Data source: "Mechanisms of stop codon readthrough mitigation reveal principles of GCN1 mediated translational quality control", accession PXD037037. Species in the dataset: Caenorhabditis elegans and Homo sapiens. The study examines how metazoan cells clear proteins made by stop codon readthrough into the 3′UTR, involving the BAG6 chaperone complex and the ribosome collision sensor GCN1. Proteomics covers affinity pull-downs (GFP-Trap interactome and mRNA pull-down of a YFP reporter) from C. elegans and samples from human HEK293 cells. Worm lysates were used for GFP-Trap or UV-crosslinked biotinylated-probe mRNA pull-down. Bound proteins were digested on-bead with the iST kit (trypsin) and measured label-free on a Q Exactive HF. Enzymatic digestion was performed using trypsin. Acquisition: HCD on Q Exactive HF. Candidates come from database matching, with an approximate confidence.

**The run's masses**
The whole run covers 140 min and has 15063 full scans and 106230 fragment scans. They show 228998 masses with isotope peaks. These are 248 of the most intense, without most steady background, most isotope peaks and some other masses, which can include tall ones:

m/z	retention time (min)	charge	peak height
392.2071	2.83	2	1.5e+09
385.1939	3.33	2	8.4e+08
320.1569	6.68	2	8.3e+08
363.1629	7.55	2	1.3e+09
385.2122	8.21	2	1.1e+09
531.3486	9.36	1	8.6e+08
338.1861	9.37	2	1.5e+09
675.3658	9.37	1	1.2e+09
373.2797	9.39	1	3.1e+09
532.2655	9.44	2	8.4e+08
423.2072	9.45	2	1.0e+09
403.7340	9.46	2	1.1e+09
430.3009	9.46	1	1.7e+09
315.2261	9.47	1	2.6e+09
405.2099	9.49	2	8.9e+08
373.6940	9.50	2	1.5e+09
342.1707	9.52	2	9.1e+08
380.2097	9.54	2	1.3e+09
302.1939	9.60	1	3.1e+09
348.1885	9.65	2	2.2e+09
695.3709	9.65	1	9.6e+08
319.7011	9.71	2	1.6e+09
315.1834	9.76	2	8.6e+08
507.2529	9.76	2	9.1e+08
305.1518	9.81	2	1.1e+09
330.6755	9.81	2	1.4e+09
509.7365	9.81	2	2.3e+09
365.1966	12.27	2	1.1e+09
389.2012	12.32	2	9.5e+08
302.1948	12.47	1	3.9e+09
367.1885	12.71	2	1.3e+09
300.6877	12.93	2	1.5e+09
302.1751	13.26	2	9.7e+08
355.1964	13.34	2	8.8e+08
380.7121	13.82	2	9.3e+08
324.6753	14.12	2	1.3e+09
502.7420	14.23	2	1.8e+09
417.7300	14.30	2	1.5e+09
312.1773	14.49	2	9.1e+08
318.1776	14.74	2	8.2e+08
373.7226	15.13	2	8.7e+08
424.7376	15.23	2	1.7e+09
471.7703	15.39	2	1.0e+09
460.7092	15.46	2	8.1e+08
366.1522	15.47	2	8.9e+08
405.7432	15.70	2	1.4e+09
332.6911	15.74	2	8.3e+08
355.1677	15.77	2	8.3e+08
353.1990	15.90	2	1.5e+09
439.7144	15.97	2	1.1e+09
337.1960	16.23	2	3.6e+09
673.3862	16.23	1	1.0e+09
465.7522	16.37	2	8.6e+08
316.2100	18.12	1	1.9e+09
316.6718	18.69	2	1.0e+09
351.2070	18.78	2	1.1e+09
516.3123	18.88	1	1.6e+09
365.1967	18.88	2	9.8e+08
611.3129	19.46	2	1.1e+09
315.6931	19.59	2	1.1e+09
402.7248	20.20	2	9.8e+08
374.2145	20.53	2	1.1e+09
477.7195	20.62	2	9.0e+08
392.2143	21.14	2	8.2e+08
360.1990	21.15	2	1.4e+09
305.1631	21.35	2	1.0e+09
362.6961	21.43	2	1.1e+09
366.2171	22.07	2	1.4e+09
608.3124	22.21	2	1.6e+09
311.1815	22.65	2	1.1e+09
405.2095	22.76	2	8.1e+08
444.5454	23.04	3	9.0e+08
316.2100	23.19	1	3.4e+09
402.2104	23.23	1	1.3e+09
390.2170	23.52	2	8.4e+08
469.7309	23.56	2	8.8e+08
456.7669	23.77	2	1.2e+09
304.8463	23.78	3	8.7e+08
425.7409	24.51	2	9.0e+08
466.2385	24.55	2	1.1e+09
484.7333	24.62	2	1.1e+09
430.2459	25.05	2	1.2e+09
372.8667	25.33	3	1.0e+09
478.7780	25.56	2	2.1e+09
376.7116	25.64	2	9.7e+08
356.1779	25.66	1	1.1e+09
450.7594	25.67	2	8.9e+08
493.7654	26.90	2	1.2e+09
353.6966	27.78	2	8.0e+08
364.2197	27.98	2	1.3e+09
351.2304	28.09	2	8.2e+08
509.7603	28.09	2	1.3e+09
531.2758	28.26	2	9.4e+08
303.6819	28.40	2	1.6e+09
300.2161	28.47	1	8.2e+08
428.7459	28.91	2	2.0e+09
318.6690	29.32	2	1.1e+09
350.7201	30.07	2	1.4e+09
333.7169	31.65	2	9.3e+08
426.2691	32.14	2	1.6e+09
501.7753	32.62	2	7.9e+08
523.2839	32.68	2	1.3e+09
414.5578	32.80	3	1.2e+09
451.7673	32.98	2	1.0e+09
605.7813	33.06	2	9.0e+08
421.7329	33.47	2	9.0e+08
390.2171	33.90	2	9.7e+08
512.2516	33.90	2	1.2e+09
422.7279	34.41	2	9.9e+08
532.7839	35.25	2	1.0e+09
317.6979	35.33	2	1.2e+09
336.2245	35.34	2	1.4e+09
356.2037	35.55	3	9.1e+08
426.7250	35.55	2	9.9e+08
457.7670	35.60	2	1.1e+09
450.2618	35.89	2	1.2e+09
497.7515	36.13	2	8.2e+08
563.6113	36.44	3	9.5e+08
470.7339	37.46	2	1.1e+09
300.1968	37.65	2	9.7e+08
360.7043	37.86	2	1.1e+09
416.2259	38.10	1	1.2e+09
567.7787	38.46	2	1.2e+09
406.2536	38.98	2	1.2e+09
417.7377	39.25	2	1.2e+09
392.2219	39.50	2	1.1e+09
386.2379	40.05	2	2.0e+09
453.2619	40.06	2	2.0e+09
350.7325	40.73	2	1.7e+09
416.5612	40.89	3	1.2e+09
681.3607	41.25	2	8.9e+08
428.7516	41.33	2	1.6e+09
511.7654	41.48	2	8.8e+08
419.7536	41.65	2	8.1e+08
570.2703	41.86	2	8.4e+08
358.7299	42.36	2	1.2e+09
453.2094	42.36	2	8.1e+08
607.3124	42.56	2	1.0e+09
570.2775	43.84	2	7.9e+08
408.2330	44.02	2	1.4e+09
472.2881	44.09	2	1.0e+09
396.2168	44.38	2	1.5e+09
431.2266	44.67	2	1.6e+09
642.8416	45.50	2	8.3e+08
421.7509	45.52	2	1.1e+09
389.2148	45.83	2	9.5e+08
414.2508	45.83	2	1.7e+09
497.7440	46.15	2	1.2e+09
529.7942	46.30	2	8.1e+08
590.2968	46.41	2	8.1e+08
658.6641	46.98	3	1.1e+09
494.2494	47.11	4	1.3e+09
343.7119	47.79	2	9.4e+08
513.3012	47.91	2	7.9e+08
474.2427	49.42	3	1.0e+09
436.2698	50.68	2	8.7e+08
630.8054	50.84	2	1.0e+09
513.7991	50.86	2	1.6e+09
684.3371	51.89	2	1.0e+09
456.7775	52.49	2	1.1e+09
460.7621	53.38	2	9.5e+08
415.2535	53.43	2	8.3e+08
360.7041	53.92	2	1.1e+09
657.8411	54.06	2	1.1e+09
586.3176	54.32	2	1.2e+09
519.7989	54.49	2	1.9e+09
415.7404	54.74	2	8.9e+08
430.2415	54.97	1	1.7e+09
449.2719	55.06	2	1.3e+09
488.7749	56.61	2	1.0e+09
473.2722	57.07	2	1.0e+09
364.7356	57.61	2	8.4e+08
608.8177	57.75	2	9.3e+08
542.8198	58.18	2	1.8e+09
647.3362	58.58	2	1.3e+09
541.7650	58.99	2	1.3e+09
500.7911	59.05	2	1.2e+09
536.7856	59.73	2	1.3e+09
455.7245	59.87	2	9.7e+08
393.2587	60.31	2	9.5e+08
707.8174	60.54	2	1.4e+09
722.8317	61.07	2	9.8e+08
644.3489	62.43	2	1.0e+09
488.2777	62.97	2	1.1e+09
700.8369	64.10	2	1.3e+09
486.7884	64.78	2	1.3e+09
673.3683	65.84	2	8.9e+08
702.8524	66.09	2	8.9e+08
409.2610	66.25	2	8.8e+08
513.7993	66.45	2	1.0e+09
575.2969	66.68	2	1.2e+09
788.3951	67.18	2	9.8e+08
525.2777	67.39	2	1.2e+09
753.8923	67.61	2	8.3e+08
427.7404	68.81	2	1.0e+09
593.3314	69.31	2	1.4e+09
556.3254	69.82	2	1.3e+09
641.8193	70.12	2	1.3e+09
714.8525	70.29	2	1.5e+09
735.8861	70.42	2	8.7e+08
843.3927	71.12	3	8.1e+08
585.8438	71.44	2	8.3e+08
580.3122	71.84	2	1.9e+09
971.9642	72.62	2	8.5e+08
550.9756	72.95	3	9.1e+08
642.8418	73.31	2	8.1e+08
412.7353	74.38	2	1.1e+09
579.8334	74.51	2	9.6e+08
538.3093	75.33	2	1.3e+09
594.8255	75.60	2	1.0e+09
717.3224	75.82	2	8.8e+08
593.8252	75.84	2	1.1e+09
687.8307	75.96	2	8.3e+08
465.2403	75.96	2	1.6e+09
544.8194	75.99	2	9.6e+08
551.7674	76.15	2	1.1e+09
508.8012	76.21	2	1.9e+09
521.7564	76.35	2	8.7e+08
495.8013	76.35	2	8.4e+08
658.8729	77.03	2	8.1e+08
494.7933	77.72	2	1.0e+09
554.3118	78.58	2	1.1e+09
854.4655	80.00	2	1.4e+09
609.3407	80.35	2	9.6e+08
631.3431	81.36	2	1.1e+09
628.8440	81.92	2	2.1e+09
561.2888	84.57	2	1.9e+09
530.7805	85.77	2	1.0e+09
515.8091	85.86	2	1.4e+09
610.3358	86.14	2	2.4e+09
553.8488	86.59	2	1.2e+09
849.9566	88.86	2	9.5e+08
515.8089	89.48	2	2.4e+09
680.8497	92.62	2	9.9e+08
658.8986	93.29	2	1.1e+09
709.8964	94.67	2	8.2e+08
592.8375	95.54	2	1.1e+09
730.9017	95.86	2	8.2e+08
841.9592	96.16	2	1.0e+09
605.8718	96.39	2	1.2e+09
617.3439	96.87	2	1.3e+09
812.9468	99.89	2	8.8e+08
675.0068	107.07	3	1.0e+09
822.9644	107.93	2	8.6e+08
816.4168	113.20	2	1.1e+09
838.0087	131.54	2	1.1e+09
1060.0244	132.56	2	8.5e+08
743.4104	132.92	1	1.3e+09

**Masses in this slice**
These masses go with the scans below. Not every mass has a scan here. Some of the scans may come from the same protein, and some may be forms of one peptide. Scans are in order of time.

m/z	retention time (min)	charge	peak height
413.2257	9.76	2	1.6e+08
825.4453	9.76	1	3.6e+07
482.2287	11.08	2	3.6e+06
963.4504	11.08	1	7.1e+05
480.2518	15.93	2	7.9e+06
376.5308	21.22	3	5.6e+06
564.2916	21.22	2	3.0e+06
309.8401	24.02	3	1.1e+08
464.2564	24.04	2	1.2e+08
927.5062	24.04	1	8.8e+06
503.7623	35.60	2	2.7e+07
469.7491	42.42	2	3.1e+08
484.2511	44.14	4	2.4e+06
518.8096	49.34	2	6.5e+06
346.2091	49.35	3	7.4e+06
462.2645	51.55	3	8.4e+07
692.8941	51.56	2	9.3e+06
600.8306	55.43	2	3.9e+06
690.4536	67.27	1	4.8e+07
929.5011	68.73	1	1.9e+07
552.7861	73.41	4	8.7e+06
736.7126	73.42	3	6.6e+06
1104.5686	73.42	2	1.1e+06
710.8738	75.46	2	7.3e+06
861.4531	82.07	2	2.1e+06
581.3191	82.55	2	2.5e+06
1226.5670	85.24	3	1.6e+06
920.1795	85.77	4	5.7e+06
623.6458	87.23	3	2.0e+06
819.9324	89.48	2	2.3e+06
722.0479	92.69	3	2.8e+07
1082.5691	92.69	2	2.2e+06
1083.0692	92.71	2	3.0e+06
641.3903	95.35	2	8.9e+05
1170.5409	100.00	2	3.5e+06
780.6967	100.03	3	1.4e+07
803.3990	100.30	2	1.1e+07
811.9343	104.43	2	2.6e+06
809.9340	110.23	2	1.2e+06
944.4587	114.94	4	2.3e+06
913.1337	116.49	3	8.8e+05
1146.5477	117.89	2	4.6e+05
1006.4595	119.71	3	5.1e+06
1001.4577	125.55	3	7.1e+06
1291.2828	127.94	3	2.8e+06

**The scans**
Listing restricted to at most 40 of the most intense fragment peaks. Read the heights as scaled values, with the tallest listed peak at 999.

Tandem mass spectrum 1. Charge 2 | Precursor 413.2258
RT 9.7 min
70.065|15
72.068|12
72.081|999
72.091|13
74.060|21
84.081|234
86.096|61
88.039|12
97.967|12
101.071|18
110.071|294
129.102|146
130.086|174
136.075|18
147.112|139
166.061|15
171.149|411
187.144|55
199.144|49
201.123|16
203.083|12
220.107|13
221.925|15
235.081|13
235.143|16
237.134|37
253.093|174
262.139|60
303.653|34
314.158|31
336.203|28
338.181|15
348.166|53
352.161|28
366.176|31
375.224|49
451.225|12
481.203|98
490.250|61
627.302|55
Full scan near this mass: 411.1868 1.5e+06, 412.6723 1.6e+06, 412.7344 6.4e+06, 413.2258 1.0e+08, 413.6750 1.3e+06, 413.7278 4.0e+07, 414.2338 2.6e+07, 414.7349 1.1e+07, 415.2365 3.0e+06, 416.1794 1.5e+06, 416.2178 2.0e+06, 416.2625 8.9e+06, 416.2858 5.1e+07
Peak annotations:
ion	m/z
V immonium	72.081
K-17 immonium	84.081
L/I immonium	86.096
D immonium	88.039
H immonium	110.071
y1-18	129.102
y1-17	130.086
y1	147.112
a2	171.149
b2	199.144
int VH	237.134
int HD	253.093
y2	262.139
y5^2+	314.158
b3	336.203
int VHD	352.161
int HDL	366.176
y3	375.224
b4	451.225
int HDLD	481.203
y4	490.250
y5	627.302
ID: VVHDLDK [99%]

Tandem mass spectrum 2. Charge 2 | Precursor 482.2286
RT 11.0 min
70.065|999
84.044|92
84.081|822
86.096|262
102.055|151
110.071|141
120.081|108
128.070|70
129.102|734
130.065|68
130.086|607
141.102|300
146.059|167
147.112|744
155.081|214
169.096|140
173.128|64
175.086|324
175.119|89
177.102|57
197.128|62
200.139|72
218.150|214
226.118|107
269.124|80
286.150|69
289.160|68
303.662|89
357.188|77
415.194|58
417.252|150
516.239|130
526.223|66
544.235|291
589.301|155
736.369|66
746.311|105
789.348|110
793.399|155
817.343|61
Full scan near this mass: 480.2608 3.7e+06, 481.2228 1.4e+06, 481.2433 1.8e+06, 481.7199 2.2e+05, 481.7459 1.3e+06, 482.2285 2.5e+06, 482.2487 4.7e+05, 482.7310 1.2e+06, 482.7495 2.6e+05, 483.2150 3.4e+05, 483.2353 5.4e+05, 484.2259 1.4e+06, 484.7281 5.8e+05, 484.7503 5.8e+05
Peak annotations:
ion	m/z
E-18 immonium	84.044
K-17 immonium	84.081
a1	102.055
y1-18	129.102
y1-17	130.086
y1	147.112
y2-18	200.139
y2	218.150
b2-17	269.124
b2	286.150
b3	415.194
a4	516.239
b4-18	526.223
b4	544.235
b5	746.311
a6	789.348
b6	817.343
ID: EREEW[Oxidation]AK [90%]

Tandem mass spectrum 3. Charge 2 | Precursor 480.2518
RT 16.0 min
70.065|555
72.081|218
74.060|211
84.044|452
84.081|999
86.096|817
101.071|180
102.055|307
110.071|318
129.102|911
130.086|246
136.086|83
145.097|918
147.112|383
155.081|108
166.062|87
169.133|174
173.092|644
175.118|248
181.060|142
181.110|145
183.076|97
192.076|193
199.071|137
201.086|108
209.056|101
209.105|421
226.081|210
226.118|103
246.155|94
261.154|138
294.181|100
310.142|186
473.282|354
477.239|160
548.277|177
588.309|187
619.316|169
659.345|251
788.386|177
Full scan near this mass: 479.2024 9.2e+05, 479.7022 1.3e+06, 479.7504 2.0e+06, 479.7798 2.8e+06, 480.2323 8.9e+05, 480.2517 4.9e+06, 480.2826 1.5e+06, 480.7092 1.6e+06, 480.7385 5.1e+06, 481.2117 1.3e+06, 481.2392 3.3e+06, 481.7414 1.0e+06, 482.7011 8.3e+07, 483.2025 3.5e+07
Peak annotations:
ion	m/z
Q-17 immonium	84.044
K-17 immonium	84.081
L/I immonium	86.096
Q immonium	101.071
H immonium	110.071
y1-18	129.102
y1-17	130.086
y1	147.112
a2	181.110
b2	209.105
y2	310.142
ID: AHSIQIM[Dioxidation]K [40%]

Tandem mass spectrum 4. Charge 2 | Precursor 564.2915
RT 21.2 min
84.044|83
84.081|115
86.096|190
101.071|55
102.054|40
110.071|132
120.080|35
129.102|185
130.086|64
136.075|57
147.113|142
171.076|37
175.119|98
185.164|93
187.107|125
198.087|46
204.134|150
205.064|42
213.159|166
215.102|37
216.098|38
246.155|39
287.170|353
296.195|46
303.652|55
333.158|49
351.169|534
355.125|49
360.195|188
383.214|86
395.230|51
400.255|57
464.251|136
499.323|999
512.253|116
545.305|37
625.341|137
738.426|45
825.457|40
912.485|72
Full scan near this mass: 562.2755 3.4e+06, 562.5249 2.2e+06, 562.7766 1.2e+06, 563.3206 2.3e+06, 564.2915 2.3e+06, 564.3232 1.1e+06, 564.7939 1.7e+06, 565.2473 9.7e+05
Peak annotations:
ion	m/z
E-18 immonium	84.044
L/I immonium	86.096
a1	101.071
E immonium	102.054
H immonium	110.071
y1	175.119
b2-18	198.087
b2	216.098
y2	246.155
y3	383.214
y4	512.253
y5	625.341
y6	738.426
y7	825.457
y8	912.485
ID: QSSSLLEHAR [99%]

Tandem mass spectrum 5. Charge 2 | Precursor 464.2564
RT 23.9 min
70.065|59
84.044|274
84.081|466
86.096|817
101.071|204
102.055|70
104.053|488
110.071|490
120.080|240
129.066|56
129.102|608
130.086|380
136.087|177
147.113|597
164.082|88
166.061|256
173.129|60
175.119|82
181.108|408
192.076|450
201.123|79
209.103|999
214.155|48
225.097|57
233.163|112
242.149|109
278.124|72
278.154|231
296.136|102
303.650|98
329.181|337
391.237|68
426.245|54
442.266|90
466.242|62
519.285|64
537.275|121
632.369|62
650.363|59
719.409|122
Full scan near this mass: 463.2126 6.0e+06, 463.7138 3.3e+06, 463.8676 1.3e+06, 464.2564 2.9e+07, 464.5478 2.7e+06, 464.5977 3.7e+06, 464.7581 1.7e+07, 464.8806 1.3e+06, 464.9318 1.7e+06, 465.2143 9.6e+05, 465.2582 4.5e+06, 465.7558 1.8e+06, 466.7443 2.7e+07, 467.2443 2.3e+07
Peak annotations:
ion	m/z
Q-17 immonium	84.044
K-17 immonium	84.081
L/I immonium	86.096
Q immonium	101.071
M immonium	104.053
H immonium	110.071
y1-18	129.102
y1-17	130.086
y1	147.113
int SI-28	173.129
a2	181.108
int SI	201.123
b2	209.103
int IQ-28	214.155
int HS	225.097
int IQ	242.149
b3-18	278.124
y2	278.154
b3	296.136
int SIQ	329.181
y3	391.237
int SIQI	442.266
int HSIQ	466.242
b5	537.275
y5	632.369
b6	650.363
y6	719.409
ID: AHSIQIMK [99%]

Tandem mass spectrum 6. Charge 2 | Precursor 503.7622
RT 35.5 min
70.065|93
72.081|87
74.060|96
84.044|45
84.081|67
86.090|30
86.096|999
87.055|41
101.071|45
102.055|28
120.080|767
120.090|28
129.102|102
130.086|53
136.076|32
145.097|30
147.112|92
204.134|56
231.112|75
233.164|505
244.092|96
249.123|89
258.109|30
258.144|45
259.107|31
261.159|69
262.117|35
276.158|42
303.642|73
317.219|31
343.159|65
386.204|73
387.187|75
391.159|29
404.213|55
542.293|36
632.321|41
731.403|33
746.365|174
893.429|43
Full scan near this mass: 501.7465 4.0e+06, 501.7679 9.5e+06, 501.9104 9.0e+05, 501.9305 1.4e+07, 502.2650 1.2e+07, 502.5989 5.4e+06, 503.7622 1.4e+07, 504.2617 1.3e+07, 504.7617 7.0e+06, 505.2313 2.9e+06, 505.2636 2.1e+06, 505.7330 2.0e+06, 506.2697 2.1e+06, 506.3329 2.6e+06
Peak annotations:
ion	m/z
V immonium	72.081
E-18 immonium	84.044
K-17 immonium	84.081
L/I immonium	86.096
N immonium	87.055
Q immonium	101.071
E immonium	102.055
F immonium	120.080
y1-18	129.102
y1-17	130.086
y1	147.112
a2	233.164
int NE	244.092
int QE	258.109
y2-18	258.144
b2	261.159
int FN	262.117
y2	276.158
int NEV	343.159
y3-18	386.204
y3-17	387.187
int FNE	391.159
y3	404.213
y5	632.321
y6	746.365
y7	893.429
ID: LFNEVQEK [99%]

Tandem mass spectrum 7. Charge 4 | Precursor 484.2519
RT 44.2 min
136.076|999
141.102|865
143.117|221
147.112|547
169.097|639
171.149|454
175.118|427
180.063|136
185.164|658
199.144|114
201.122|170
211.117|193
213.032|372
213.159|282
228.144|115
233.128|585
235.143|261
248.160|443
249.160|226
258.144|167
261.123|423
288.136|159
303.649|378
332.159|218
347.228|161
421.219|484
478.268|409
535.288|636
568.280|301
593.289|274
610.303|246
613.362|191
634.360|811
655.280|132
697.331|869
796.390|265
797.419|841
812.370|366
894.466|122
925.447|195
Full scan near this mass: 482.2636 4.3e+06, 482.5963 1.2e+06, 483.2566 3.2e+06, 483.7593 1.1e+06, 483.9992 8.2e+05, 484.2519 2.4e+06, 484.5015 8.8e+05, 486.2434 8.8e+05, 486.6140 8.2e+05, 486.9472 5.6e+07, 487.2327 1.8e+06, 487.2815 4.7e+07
Peak annotations:
ion	m/z
y1	175.118
b2-17	211.117
b2	228.144
b5	568.280
y5	610.303
b6	697.331
b7	796.390
y7	812.370
y8	925.447
ID: ARPQDEVLVIDSPHNSR as its M+1 isotope [99%]

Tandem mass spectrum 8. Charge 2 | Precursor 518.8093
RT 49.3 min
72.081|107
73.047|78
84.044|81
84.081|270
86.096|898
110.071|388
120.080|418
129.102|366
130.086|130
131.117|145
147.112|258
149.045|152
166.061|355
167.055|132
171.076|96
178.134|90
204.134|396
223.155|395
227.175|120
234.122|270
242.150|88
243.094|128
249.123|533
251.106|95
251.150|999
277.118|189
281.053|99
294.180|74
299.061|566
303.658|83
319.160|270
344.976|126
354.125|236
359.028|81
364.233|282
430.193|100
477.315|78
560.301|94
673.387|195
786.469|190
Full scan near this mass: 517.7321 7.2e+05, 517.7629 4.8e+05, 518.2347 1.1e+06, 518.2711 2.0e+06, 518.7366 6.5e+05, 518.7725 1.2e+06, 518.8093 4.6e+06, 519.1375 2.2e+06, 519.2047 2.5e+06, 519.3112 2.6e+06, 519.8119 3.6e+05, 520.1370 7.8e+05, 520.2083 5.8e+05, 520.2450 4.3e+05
Peak annotations:
ion	m/z
Q-17 immonium	84.044
K-17 immonium	84.081
L/I immonium	86.096
H immonium	110.071
y1-18	129.102
y1-17	130.086
y1	147.112
y2	204.134
a2	223.155
int IL	227.175
int LQ	242.150
b2	251.150
y3	319.160
b3	364.233
y4-17	430.193
b4	477.315
y5	560.301
y6	673.387
y7	786.469
ID: LHILLQN[Deamidated]GK [99%]

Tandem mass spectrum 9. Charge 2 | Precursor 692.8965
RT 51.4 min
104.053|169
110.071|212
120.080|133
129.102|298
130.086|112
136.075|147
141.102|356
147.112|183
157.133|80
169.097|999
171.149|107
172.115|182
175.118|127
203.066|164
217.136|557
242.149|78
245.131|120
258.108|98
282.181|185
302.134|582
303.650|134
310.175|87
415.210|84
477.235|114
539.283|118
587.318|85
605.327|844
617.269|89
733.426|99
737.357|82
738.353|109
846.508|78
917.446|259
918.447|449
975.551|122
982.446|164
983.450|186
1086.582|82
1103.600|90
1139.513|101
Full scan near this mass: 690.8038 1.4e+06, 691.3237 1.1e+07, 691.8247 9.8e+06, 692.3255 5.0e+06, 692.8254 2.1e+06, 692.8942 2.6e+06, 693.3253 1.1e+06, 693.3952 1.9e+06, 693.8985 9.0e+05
Peak annotations:
ion	m/z
y1-18	129.102
y1-17	130.086
Y immonium	136.075
a2	141.102
y1	147.112
b2	169.097
int IQ	242.149
int QE	258.108
b3	282.181
y2	310.175
b5	539.283
y5-18	587.318
y5	605.327
y6	733.426
y7	846.508
y8	975.551
y9-17	1086.582
y9	1103.600
ID: PAIQELKPPTYK [99%]

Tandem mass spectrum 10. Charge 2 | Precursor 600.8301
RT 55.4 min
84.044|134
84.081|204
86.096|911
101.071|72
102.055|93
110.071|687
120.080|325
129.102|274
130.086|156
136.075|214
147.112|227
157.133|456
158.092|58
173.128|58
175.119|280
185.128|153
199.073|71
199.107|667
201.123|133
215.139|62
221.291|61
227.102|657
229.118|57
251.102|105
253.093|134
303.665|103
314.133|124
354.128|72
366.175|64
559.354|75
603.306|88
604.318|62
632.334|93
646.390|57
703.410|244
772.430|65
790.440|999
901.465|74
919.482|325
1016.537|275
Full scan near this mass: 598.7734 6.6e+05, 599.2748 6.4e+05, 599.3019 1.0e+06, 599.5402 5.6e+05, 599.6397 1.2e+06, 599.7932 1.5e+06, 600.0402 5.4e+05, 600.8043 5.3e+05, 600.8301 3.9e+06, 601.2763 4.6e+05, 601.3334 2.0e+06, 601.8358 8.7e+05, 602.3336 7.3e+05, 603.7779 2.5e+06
Peak annotations:
ion	m/z
E-18 immonium	84.044
L/I immonium	86.096
E immonium	102.055
a2	157.133
y1-17	158.092
int SL-28	173.128
y1	175.119
b2	185.128
int PE-28	199.107
int SL	201.123
int PE	227.102
int PES	314.133
y5	559.354
y6	646.390
y7	703.410
y8-18	772.430
y8	790.440
y9-18	901.465
y9	919.482
y10	1016.537
ID: ALPESGSSLALR [99%]

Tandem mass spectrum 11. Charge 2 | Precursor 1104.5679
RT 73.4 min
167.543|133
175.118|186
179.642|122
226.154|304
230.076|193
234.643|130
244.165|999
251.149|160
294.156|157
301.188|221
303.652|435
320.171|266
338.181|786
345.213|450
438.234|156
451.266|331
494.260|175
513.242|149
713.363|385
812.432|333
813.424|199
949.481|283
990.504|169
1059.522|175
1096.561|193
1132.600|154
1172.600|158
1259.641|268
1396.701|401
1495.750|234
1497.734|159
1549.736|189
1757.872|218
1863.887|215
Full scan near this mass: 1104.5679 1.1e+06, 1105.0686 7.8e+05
Peak annotations:
ion	m/z
y2-18	226.154
y2	244.165
int HL	251.149
b3-18	320.171
b3	338.181
y3	345.213
b4	451.266
int HLFD	513.242
b6	713.363
b7	812.432
b8	949.481
y9	1059.522
y10	1172.600
y11	1259.641
y12	1396.701
y13	1495.750
y15	1757.872
b16	1863.887
ID: VTHLFDVHSLEQQSEITPK [99%]

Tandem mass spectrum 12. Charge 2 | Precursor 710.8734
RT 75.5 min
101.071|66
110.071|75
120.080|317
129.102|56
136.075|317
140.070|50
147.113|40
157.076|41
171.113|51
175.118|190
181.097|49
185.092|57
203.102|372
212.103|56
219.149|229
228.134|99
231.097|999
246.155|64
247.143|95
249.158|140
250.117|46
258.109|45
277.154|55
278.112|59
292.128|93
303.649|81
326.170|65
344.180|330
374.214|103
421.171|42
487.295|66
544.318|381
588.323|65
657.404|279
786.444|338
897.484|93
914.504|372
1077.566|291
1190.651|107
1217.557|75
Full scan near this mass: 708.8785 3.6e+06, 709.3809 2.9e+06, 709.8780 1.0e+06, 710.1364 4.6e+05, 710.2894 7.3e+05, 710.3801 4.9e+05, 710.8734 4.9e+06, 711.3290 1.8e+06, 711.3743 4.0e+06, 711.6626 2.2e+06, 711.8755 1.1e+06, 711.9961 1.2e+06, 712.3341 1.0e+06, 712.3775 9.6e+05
Peak annotations:
ion	m/z
Q immonium	101.071
Y immonium	136.075
int LG	171.113
y1	175.118
a2	203.102
b2	231.097
y2	246.155
int LY-28	249.158
int QE	258.109
int LY	277.154
int YQ	292.128
b3-18	326.170
b3	344.180
y3	374.214
int YQE	421.171
y4	487.295
y5	544.318
y6	657.404
y7	786.444
y8-17	897.484
y8	914.504
y9	1077.566
y10	1190.651
ID: TELYQELGLQAR [99%]

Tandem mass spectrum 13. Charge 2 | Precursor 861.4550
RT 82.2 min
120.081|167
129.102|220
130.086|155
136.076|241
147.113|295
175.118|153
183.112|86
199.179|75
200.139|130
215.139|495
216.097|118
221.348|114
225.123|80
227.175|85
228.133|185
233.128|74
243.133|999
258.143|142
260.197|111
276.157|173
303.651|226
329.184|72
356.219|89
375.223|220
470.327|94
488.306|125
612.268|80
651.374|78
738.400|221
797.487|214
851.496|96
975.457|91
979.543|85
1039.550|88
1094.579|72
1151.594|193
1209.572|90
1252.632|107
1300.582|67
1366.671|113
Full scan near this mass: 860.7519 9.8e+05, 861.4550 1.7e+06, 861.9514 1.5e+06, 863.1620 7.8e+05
Peak annotations: nothing assigned
ID: no confident match

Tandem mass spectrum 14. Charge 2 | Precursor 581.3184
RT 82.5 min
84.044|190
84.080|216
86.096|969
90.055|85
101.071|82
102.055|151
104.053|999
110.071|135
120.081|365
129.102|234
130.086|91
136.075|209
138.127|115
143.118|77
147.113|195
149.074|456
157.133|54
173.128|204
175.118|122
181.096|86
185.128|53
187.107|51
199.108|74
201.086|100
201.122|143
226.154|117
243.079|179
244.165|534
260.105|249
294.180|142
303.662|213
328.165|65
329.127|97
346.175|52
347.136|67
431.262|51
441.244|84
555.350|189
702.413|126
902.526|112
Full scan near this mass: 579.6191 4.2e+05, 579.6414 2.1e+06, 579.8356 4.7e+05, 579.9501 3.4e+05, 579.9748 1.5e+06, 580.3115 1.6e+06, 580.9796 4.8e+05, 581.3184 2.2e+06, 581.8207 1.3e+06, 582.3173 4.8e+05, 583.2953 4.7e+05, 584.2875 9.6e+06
Peak annotations:
ion	m/z
Q-17 immonium	84.044
K-17 immonium	84.080
L/I immonium	86.096
Q immonium	101.071
M immonium	104.053
F immonium	120.081
y1-18	129.102
y1-17	130.086
y1	147.113
int SI-28	173.128
int PT-18	181.096
int PT	199.108
int SI	201.122
y2-18	226.154
b2-17	243.079
y2	244.165
b2	260.105
int FPT-18	328.165
b3-18	329.127
int FPT	346.175
b3	347.136
y5	555.350
y6	702.413
y8	902.526
ID: MQSIFPTIPK [99%]

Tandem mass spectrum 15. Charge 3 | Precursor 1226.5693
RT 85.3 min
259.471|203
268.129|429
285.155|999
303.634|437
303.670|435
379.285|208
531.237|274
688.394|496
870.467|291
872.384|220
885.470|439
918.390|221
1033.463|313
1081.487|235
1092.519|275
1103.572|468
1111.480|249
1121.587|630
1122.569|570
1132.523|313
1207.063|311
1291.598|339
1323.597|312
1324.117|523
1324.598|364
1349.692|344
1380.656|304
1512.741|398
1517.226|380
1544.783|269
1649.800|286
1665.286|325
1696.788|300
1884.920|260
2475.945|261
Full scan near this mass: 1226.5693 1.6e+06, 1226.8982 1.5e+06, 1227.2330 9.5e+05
Peak annotations:
ion	m/z
b3-17	268.129
b3	285.155
y6	688.394
b9	918.390
y19^2+	1092.519
y10	1103.572
y23-64^2+	1291.598
y23^2+	1323.597
y12	1349.692
y13	1512.741
y14	1649.800
y30^2+	1696.788
ID: NAVSGSEC[Carbamidomethyl]LLSM[Oxidation]VEEGNPHHYFVATQDQNLSVK as its M+1 isotope [85%]

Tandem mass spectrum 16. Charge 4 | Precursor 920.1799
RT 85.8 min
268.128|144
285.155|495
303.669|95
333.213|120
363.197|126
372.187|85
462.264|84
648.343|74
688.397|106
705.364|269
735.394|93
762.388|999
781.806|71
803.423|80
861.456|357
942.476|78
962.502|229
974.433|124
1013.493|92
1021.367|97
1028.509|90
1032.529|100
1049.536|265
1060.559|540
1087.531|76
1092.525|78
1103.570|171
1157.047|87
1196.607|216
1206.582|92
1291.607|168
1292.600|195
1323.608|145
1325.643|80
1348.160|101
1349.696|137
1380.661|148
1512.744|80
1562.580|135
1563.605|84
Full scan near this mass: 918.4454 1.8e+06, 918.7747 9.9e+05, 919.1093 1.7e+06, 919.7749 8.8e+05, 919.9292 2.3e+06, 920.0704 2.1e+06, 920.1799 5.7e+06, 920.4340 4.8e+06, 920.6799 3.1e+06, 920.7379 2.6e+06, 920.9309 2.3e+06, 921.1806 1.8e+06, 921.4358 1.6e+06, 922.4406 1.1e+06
Peak annotations:
ion	m/z
b3-17	268.128
b3	285.155
y3	333.213
b4	372.187
y6	688.397
y7	803.423
y16^2+	942.476
y9	1032.529
y19^2+	1092.525
y10	1103.570
y20^2+	1157.047
y21^2+	1206.582
y23-64^2+	1291.607
y23^2+	1323.608
y12	1349.696
ID: NAVSGSEC[Carbamidomethyl]LLSM[Oxidation]VEEGNPHHYFVATQDQNLSVK as its M+1 isotope [90%]

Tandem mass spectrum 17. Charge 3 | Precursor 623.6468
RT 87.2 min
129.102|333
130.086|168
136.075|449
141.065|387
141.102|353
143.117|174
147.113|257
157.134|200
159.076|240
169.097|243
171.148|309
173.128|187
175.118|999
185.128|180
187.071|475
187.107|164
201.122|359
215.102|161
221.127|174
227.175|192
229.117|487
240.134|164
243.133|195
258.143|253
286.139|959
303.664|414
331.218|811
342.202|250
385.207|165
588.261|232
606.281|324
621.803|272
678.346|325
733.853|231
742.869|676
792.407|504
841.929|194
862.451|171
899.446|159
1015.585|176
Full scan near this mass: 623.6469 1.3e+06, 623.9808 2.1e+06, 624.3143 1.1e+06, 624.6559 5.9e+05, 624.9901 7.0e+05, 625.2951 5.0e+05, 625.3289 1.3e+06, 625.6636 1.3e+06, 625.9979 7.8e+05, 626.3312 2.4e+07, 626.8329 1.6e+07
Peak annotations:
ion	m/z
a2	159.076
int LS-28	173.128
y1	175.118
b2	187.071
int DV-28	187.107
int LS	201.122
int DV	215.102
int LL	227.175
int VE	229.117
int EL	243.133
a3	258.143
b3	286.139
y2	331.218
int VEL	342.202
b4	385.207
y4-18	588.261
y4	606.281
y10^2+	621.803
y11^2+	678.346
y12-18^2+	733.853
y12^2+	742.869
y13^2+	792.407
y14^2+	841.929
y15^2+	899.446
ID: ADVVELLLSHADC[Carbamidomethyl]DRR [99%]

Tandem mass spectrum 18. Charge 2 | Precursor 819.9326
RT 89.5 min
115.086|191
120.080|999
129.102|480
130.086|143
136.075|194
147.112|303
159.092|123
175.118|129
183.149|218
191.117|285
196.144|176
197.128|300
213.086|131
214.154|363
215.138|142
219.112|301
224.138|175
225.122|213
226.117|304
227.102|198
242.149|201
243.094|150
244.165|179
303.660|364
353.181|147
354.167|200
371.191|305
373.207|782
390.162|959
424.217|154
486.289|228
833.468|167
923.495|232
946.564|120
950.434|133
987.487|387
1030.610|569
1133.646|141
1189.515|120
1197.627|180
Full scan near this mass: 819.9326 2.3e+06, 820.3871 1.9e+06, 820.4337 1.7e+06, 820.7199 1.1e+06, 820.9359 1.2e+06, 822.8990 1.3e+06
Peak annotations:
ion	m/z
y1-18	129.102
y1-17	130.086
y1	147.112
a2	214.154
b2-18	224.138
b2-17	225.122
b2	242.149
y2	244.165
b3-18	353.181
b3-17	354.167
b3	371.191
b4-18	424.217
y9-64	923.495
y9	987.487
y11	1197.627
ID: QLEAPLPPMM[Oxidation]ASLPK [45%] / QLEAPLPPM[Oxidation]MASLPK [40%]

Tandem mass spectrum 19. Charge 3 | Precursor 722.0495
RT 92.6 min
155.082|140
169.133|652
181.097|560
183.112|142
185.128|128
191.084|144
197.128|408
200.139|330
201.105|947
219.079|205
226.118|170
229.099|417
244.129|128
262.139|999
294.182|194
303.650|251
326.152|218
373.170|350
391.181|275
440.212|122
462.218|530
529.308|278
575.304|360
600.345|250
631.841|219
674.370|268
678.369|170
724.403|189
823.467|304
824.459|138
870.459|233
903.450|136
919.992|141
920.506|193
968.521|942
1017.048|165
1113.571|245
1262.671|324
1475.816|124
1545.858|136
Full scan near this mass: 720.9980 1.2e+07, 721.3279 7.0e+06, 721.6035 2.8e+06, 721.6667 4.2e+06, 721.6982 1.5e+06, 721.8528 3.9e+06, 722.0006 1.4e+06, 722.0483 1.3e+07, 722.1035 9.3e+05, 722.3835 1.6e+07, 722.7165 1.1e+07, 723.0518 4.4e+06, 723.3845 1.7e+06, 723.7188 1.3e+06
Peak annotations:
ion	m/z
int PV-28	169.133
int LA	185.128
int PV	197.128
a2	201.105
b2	229.099
y2-18	244.129
y2	262.139
int PPV	294.182
b3	326.152
y3-18	373.170
y3	391.181
int PIND	440.212
y4	462.218
y5	575.304
y6	674.370
y18^3+	678.369
y15^2+	870.459
y16^2+	919.992
y17^2+	968.521
y18^2+	1017.048
y10	1113.571
ID: MPPVLEERVPINDVLAEDK [99%]

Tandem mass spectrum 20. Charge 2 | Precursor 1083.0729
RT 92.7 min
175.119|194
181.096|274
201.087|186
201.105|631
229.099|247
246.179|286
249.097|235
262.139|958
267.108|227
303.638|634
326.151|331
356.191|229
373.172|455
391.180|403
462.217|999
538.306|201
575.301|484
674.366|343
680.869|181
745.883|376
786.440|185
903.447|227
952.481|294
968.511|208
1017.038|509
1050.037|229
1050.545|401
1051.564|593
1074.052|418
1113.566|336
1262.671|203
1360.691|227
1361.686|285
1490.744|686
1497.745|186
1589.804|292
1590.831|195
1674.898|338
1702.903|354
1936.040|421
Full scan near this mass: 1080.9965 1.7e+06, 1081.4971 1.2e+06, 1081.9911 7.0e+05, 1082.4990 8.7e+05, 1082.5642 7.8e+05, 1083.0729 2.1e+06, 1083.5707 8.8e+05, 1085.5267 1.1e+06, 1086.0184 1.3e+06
Peak annotations:
ion	m/z
int AE	201.087
a2	201.105
b2	229.099
y2	262.139
b3	326.151
y3-18	373.172
y3	391.180
y4	462.217
b5	538.306
y5	575.301
y6	674.366
b13^2+	745.883
y8	903.447
b8	952.481
y17^2+	968.511
y18^2+	1017.038
b9	1051.564
parent-17^2+	1074.052
y10	1113.566
b13	1490.744
b14	1589.804
b15	1702.903
y17	1936.040
ID: MPPVLEERVPINDVLAEDK as its M+1 isotope [99%]

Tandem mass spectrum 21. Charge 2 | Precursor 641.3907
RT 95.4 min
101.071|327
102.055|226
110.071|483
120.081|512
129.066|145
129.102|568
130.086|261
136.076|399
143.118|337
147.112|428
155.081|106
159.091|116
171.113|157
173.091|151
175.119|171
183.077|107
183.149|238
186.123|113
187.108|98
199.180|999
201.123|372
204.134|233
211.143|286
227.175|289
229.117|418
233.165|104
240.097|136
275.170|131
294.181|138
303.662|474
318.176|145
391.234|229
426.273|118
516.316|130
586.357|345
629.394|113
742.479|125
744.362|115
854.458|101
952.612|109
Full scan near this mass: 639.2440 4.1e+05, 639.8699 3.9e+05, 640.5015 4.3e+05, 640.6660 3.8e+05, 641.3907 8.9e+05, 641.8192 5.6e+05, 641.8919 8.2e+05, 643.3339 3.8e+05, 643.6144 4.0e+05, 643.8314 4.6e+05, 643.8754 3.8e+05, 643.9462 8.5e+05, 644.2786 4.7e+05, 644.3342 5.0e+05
Peak annotations:
ion	m/z
E immonium	102.055
y1-18	129.102
y1-17	130.086
y1	147.112
y2-18	186.123
y2-17	187.108
a2	201.123
y2	204.134
b2	229.117
y3	318.176
y5	516.316
y6	629.394
y7	742.479
y9	952.612
ID: VETPLLLVVNGK [99%]

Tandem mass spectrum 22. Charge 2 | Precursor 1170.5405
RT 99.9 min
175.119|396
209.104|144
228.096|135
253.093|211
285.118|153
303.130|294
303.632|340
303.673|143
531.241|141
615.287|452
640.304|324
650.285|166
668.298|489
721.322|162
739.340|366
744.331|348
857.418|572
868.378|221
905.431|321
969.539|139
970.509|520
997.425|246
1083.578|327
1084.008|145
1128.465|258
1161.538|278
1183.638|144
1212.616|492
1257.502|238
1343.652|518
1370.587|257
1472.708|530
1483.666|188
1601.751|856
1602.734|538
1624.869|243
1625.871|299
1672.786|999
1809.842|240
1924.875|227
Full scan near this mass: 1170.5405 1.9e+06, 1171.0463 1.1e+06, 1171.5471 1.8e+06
Peak annotations:
ion	m/z
y1	175.119
int HA	209.104
b3-18	228.096
int DH	253.093
b4-18	285.118
b4	303.130
b6	531.241
y4	615.287
a7	640.304
b7-18	650.285
b7	668.298
b8-18	721.322
b8	739.340
y5	744.331
y6	857.418
b9	868.378
y14^2+	905.431
y7	970.509
b10	997.425
y8	1083.578
b11	1128.465
parent-18^2+	1161.538
y9	1212.616
b12	1257.502
y10	1343.652
b13	1370.587
y11	1472.708
b14	1483.666
y12	1601.751
y13	1672.786
y14	1809.842
y15	1924.875
ID: SSAGIDHAEEMELLLENYYR [99%]

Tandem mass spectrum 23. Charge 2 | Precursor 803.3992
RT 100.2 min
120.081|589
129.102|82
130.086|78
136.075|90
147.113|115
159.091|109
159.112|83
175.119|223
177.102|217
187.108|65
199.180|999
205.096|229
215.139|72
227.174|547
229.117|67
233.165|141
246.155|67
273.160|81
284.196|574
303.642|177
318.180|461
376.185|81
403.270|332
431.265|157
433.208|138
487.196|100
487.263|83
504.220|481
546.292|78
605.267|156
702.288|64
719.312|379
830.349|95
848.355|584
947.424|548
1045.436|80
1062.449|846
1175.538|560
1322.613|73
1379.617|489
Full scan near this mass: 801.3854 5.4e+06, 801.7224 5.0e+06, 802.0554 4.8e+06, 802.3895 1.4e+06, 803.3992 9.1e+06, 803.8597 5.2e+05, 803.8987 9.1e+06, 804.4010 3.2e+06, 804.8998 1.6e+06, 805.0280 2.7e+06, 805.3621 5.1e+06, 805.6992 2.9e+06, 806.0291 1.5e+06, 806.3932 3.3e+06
Peak annotations: nothing assigned
ID: no reliable match

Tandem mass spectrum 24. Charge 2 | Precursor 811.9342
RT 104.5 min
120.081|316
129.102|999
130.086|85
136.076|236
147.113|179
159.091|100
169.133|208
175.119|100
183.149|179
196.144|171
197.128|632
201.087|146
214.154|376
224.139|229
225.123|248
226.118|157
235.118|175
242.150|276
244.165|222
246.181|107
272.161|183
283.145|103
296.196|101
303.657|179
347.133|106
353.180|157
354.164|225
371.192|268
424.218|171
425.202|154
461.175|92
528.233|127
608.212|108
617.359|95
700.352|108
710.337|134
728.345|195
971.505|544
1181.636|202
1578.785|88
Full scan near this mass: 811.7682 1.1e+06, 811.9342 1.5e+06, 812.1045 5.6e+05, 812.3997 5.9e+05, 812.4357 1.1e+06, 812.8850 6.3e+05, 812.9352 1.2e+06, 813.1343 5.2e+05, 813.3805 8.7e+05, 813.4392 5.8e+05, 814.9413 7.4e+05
Peak annotations:
ion	m/z
y1-18	129.102
y1-17	130.086
y1	147.113
a2	214.154
b2-18	224.139
b2-17	225.123
b2	242.150
y2	244.165
int ASL	272.161
b3-18	353.180
b3-17	354.164
b3	371.192
b4-18	424.218
b4-17	425.202
int PPMMA	528.233
y9	971.505
y11	1181.636
ID: QLEAPLPPMMASLPK [90%]

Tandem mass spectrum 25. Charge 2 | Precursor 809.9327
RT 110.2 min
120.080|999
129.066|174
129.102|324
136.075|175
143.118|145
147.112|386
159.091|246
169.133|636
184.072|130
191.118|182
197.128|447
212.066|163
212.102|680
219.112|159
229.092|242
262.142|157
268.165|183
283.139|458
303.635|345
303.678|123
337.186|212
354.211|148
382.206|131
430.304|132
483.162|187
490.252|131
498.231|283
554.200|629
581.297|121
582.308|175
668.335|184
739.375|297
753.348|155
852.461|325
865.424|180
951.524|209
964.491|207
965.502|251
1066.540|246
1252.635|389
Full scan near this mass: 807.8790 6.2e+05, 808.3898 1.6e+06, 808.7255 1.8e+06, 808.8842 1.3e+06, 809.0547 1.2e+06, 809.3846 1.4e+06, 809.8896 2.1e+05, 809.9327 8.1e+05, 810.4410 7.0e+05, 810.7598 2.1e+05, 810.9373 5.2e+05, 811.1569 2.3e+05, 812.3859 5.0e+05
Peak annotations:
ion	m/z
Y immonium	136.075
a2	143.118
W immonium	159.091
b3	268.165
int PVWD	498.231
y5	581.297
b6	668.335
y7	739.375
y8	852.461
b9	951.524
y10	1066.540
y11	1252.635
ID: AVPVWDVLASGYVSR [99%]

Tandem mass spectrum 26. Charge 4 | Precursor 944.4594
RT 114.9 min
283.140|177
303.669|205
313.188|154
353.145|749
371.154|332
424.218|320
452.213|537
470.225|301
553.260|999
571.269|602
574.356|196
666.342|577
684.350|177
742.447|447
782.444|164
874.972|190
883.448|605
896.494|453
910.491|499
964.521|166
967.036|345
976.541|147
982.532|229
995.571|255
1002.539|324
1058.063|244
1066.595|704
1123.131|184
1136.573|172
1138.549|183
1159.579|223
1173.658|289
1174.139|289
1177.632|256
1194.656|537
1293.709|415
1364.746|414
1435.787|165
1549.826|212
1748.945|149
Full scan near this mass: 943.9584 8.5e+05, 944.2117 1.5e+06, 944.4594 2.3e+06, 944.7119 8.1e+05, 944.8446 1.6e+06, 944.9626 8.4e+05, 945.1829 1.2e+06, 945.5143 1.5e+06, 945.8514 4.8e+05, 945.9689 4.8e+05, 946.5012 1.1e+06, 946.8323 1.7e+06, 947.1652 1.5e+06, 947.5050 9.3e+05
Peak annotations:
ion	m/z
y7	742.447
b9-18	964.521
y9	976.541
b9	982.532
y10	1136.573
b11-18	1177.632
ID: EGFTLLHLAVNSNTPVDDFHTNDVC[Carbamidomethyl]SFPNALVTK as its M+2 isotope [40%] / EGFTLLHLAVNSN[Deamidated]TPVDDFHTNDVC[Carbamidomethyl]SFPNALVTK as its M+1 isotope [10%]

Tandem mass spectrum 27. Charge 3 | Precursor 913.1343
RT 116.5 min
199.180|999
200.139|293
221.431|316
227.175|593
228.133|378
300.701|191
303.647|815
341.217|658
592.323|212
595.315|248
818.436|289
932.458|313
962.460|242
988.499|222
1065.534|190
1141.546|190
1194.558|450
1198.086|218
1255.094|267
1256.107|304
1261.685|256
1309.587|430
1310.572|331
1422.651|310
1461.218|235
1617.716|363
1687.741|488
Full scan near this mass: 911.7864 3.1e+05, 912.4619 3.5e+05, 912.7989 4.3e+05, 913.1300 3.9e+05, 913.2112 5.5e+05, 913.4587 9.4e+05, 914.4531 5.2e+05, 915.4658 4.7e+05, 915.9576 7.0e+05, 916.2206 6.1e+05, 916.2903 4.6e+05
Peak annotations:
ion	m/z
a2	199.180
int IN-28	200.139
b2	227.175
int IN	228.133
b3	341.217
y7	932.458
y16^2+	962.460
y20^2+	1141.546
y9	1194.558
y21^2+	1198.086
y22^2+	1255.094
y10	1309.587
y11	1422.651
ID: IINLSSLAHVAGHIDFDDLNWQTR as its M+2 isotope [90%]

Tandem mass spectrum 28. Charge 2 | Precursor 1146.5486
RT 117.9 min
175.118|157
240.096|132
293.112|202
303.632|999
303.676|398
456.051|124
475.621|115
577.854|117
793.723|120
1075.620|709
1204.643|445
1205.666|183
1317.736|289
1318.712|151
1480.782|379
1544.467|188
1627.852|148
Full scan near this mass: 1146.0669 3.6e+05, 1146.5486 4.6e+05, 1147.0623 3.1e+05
Peak annotations:
ion	m/z
y1	175.118
b2	293.112
y8	1075.620
y9	1204.643
y10	1317.736
y11	1480.782
y12	1627.852
ID: YEEENFYLEPYLK[Carboxymethyl]EVIR [35%]

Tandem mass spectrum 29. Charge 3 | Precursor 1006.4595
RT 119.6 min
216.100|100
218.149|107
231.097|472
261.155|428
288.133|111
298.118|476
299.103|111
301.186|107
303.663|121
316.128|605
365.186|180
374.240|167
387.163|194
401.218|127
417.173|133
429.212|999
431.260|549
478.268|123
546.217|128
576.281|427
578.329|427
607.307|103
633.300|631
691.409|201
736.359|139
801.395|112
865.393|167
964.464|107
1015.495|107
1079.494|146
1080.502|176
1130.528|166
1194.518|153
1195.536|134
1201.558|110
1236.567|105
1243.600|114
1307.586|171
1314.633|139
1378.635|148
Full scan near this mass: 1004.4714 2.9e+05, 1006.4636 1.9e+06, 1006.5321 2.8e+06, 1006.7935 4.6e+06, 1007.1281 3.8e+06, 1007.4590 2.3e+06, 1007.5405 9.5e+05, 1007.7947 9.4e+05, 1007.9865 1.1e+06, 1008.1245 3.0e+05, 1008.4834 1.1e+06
Peak annotations:
ion	m/z
y2	218.149
b2	231.097
y3-64	301.186
y3	365.186
int WEA	387.163
b3	417.173
y4	478.268
b4	546.217
y5	607.307
y6	736.359
y7-64	801.395
y7	865.393
y8	964.464
y9-64	1015.495
y9	1079.494
y9 isotope	1080.502
y10	1194.518
y21^2+	1236.567
y11-64	1243.600
y11	1307.586
y12-64	1314.633
y12	1378.635
ID: TEWEALELTDHQWALDDVEEELM[Oxidation]AK [99%]

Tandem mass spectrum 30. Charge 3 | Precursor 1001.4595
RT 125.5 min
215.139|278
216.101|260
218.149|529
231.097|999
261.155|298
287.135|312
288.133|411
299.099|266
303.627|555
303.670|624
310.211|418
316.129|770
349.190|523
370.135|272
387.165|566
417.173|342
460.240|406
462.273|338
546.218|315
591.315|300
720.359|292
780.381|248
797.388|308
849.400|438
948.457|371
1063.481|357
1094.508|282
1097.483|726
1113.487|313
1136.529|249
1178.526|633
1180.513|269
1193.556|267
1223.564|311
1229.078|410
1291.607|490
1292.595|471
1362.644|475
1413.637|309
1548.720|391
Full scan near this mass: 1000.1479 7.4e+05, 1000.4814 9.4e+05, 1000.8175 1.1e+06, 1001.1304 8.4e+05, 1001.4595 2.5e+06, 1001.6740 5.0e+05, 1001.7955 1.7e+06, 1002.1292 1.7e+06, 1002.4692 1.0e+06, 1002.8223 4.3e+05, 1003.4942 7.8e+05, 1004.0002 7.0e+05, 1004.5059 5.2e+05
Peak annotations:
ion	m/z
int LT	215.139
y2	218.149
b2	231.097
int EW-28	288.133
int EW	316.129
y3	349.190
int WEA	387.165
b3	417.173
y4	462.273
b4	546.218
y5	591.315
y6	720.359
y7	849.400
y19^2+	1136.529
y10	1178.526
y11	1291.607
y12	1362.644
y13	1548.720
ID: TEWEALELTDHQWALDDVEEELMAK as its M+1 isotope [45%] / TEWEALELTDHQ[Deamidated]WALDDVEEELMAK [30%]

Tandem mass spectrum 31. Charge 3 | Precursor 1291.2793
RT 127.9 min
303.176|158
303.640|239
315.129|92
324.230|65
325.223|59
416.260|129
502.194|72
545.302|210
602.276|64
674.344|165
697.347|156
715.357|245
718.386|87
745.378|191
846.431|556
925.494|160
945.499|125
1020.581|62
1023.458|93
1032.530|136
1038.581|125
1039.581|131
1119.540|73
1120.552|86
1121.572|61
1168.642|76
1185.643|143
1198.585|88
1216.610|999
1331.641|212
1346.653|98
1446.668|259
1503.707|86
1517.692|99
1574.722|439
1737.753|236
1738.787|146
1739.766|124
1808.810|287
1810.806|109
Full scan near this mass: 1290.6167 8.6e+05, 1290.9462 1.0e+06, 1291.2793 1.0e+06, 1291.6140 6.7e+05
Peak annotations:
ion	m/z
y9	1032.530
y10	1119.540
y10 isotope	1120.552
y11-18	1198.585
y11	1216.610
ID: KTQQFFDEMADPDLLEESSSLLEPSEM[Oxidation]GRGTPLR as its M+2 isotope [55%]

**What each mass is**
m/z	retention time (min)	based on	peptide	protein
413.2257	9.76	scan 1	VVHDLDK	OXA1L
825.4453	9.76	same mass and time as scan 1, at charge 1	VVHDLDK	OXA1L
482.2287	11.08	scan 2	EREEW[Oxidation]AK	UQCRB
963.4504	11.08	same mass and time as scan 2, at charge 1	EREEW[Oxidation]AK	UQCRB
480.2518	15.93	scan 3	AHSIQIM[Dioxidation]K (only a guess)	RPL18A, if the peptide is right
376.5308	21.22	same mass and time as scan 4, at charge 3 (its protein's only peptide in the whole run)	QSSSLLEHAR	ZNF275 (rests on one peptide)
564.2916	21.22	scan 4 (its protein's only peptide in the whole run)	QSSSLLEHAR	ZNF275 (rests on one peptide)
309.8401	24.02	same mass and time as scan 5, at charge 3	AHSIQIMK	RPL18A
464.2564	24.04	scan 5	AHSIQIMK	RPL18A
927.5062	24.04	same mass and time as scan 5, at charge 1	AHSIQIMK	RPL18A
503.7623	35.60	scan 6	LFNEVQEK	NAT10
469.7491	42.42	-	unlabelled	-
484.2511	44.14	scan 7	ARPQDEVLVIDSPHNSR as its M+1 isotope	ZCCHC12
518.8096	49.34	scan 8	LHILLQN[Deamidated]GK	MRS2
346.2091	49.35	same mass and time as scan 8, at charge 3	LHILLQN[Deamidated]GK	MRS2
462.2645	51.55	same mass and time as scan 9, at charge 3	PAIQELKPPTYK	MRPS22
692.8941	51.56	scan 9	PAIQELKPPTYK	MRPS22
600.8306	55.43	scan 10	ALPESGSSLALR	TMEM242
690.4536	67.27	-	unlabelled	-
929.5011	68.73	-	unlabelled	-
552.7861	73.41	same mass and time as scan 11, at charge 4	VTHLFDVHSLEQQSEITPK	USP30
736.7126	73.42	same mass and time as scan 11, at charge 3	VTHLFDVHSLEQQSEITPK	USP30
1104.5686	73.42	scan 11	VTHLFDVHSLEQQSEITPK	USP30
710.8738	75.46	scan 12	TELYQELGLQAR	MRS2
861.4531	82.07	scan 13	unlabelled	-
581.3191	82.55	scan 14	MQSIFPTIPK	TMEM242
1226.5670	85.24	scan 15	NAVSGSEC[Carbamidomethyl]LLSM[Oxidation]VEEGNPHHYFVATQDQNLSVK as its M+1 isotope	UTP23
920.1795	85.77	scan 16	NAVSGSEC[Carbamidomethyl]LLSM[Oxidation]VEEGNPHHYFVATQDQNLSVK as its M+1 isotope	UTP23
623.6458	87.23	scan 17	ADVVELLLSHADC[Carbamidomethyl]DRR	FEM1B
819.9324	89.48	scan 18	QLEAPLPPMM[Oxidation]ASLPK (site uncertain)	MRS2
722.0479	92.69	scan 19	MPPVLEERVPINDVLAEDK	MRPS22
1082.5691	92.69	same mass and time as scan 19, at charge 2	MPPVLEERVPINDVLAEDK	MRPS22
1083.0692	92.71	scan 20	MPPVLEERVPINDVLAEDK as its M+1 isotope	MRPS22
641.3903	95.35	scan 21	VETPLLLVVNGK	TTC5
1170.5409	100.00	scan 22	SSAGIDHAEEMELLLENYYR	MRS2
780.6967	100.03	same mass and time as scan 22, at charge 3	SSAGIDHAEEMELLLENYYR	MRS2
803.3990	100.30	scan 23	unlabelled	-
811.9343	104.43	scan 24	QLEAPLPPMMASLPK	MRS2
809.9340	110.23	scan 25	AVPVWDVLASGYVSR	EPPK1
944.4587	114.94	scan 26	EGFTLLHLAVNSNTPVDDFHTNDVC[Carbamidomethyl]SFPNALVTK as its M+2 isotope (only a guess)	FEM1B, if the peptide is right
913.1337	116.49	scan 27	IINLSSLAHVAGHIDFDDLNWQTR as its M+2 isotope	RDH13
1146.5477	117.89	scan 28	YEEENFYLEPYLK[Carboxymethyl]EVIR (only a guess)	UQCRB, if the peptide is right
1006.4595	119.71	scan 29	TEWEALELTDHQWALDDVEEELM[Oxidation]AK	EMC3
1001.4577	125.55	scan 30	TEWEALELTDHQWALDDVEEELMAK as its M+1 isotope (only a guess)	EMC3, if the peptide is right
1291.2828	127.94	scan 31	KTQQFFDEMADPDLLEESSSLLEPSEM[Oxidation]GRGTPLR as its M+2 isotope (uncertain)	ATP6V0A1, if the peptide is right

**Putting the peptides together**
- Scans 8, 12, 18, 22 and 24: 4 peptides of Magnesium transporter MRS2 homolog, mitochondrial (MRS2, Q9HD23, Homo sapiens). These scans cover residues 105-116, 231-239, 282-301 and 399-413 of its 443 residues.
- Scans 9, 19 and 20: 2 peptides of Small ribosomal subunit protein mS22 (MRPS22, P82650, Homo sapiens). These scans cover residues 93-104 and 128-146 of its 360 residues.
- Scans 10 and 14: 2 peptides of Transmembrane protein 242 (TMEM242, Q9NWH2, Homo sapiens). These scans cover residues 70-81 and 117-126 of its 141 residues.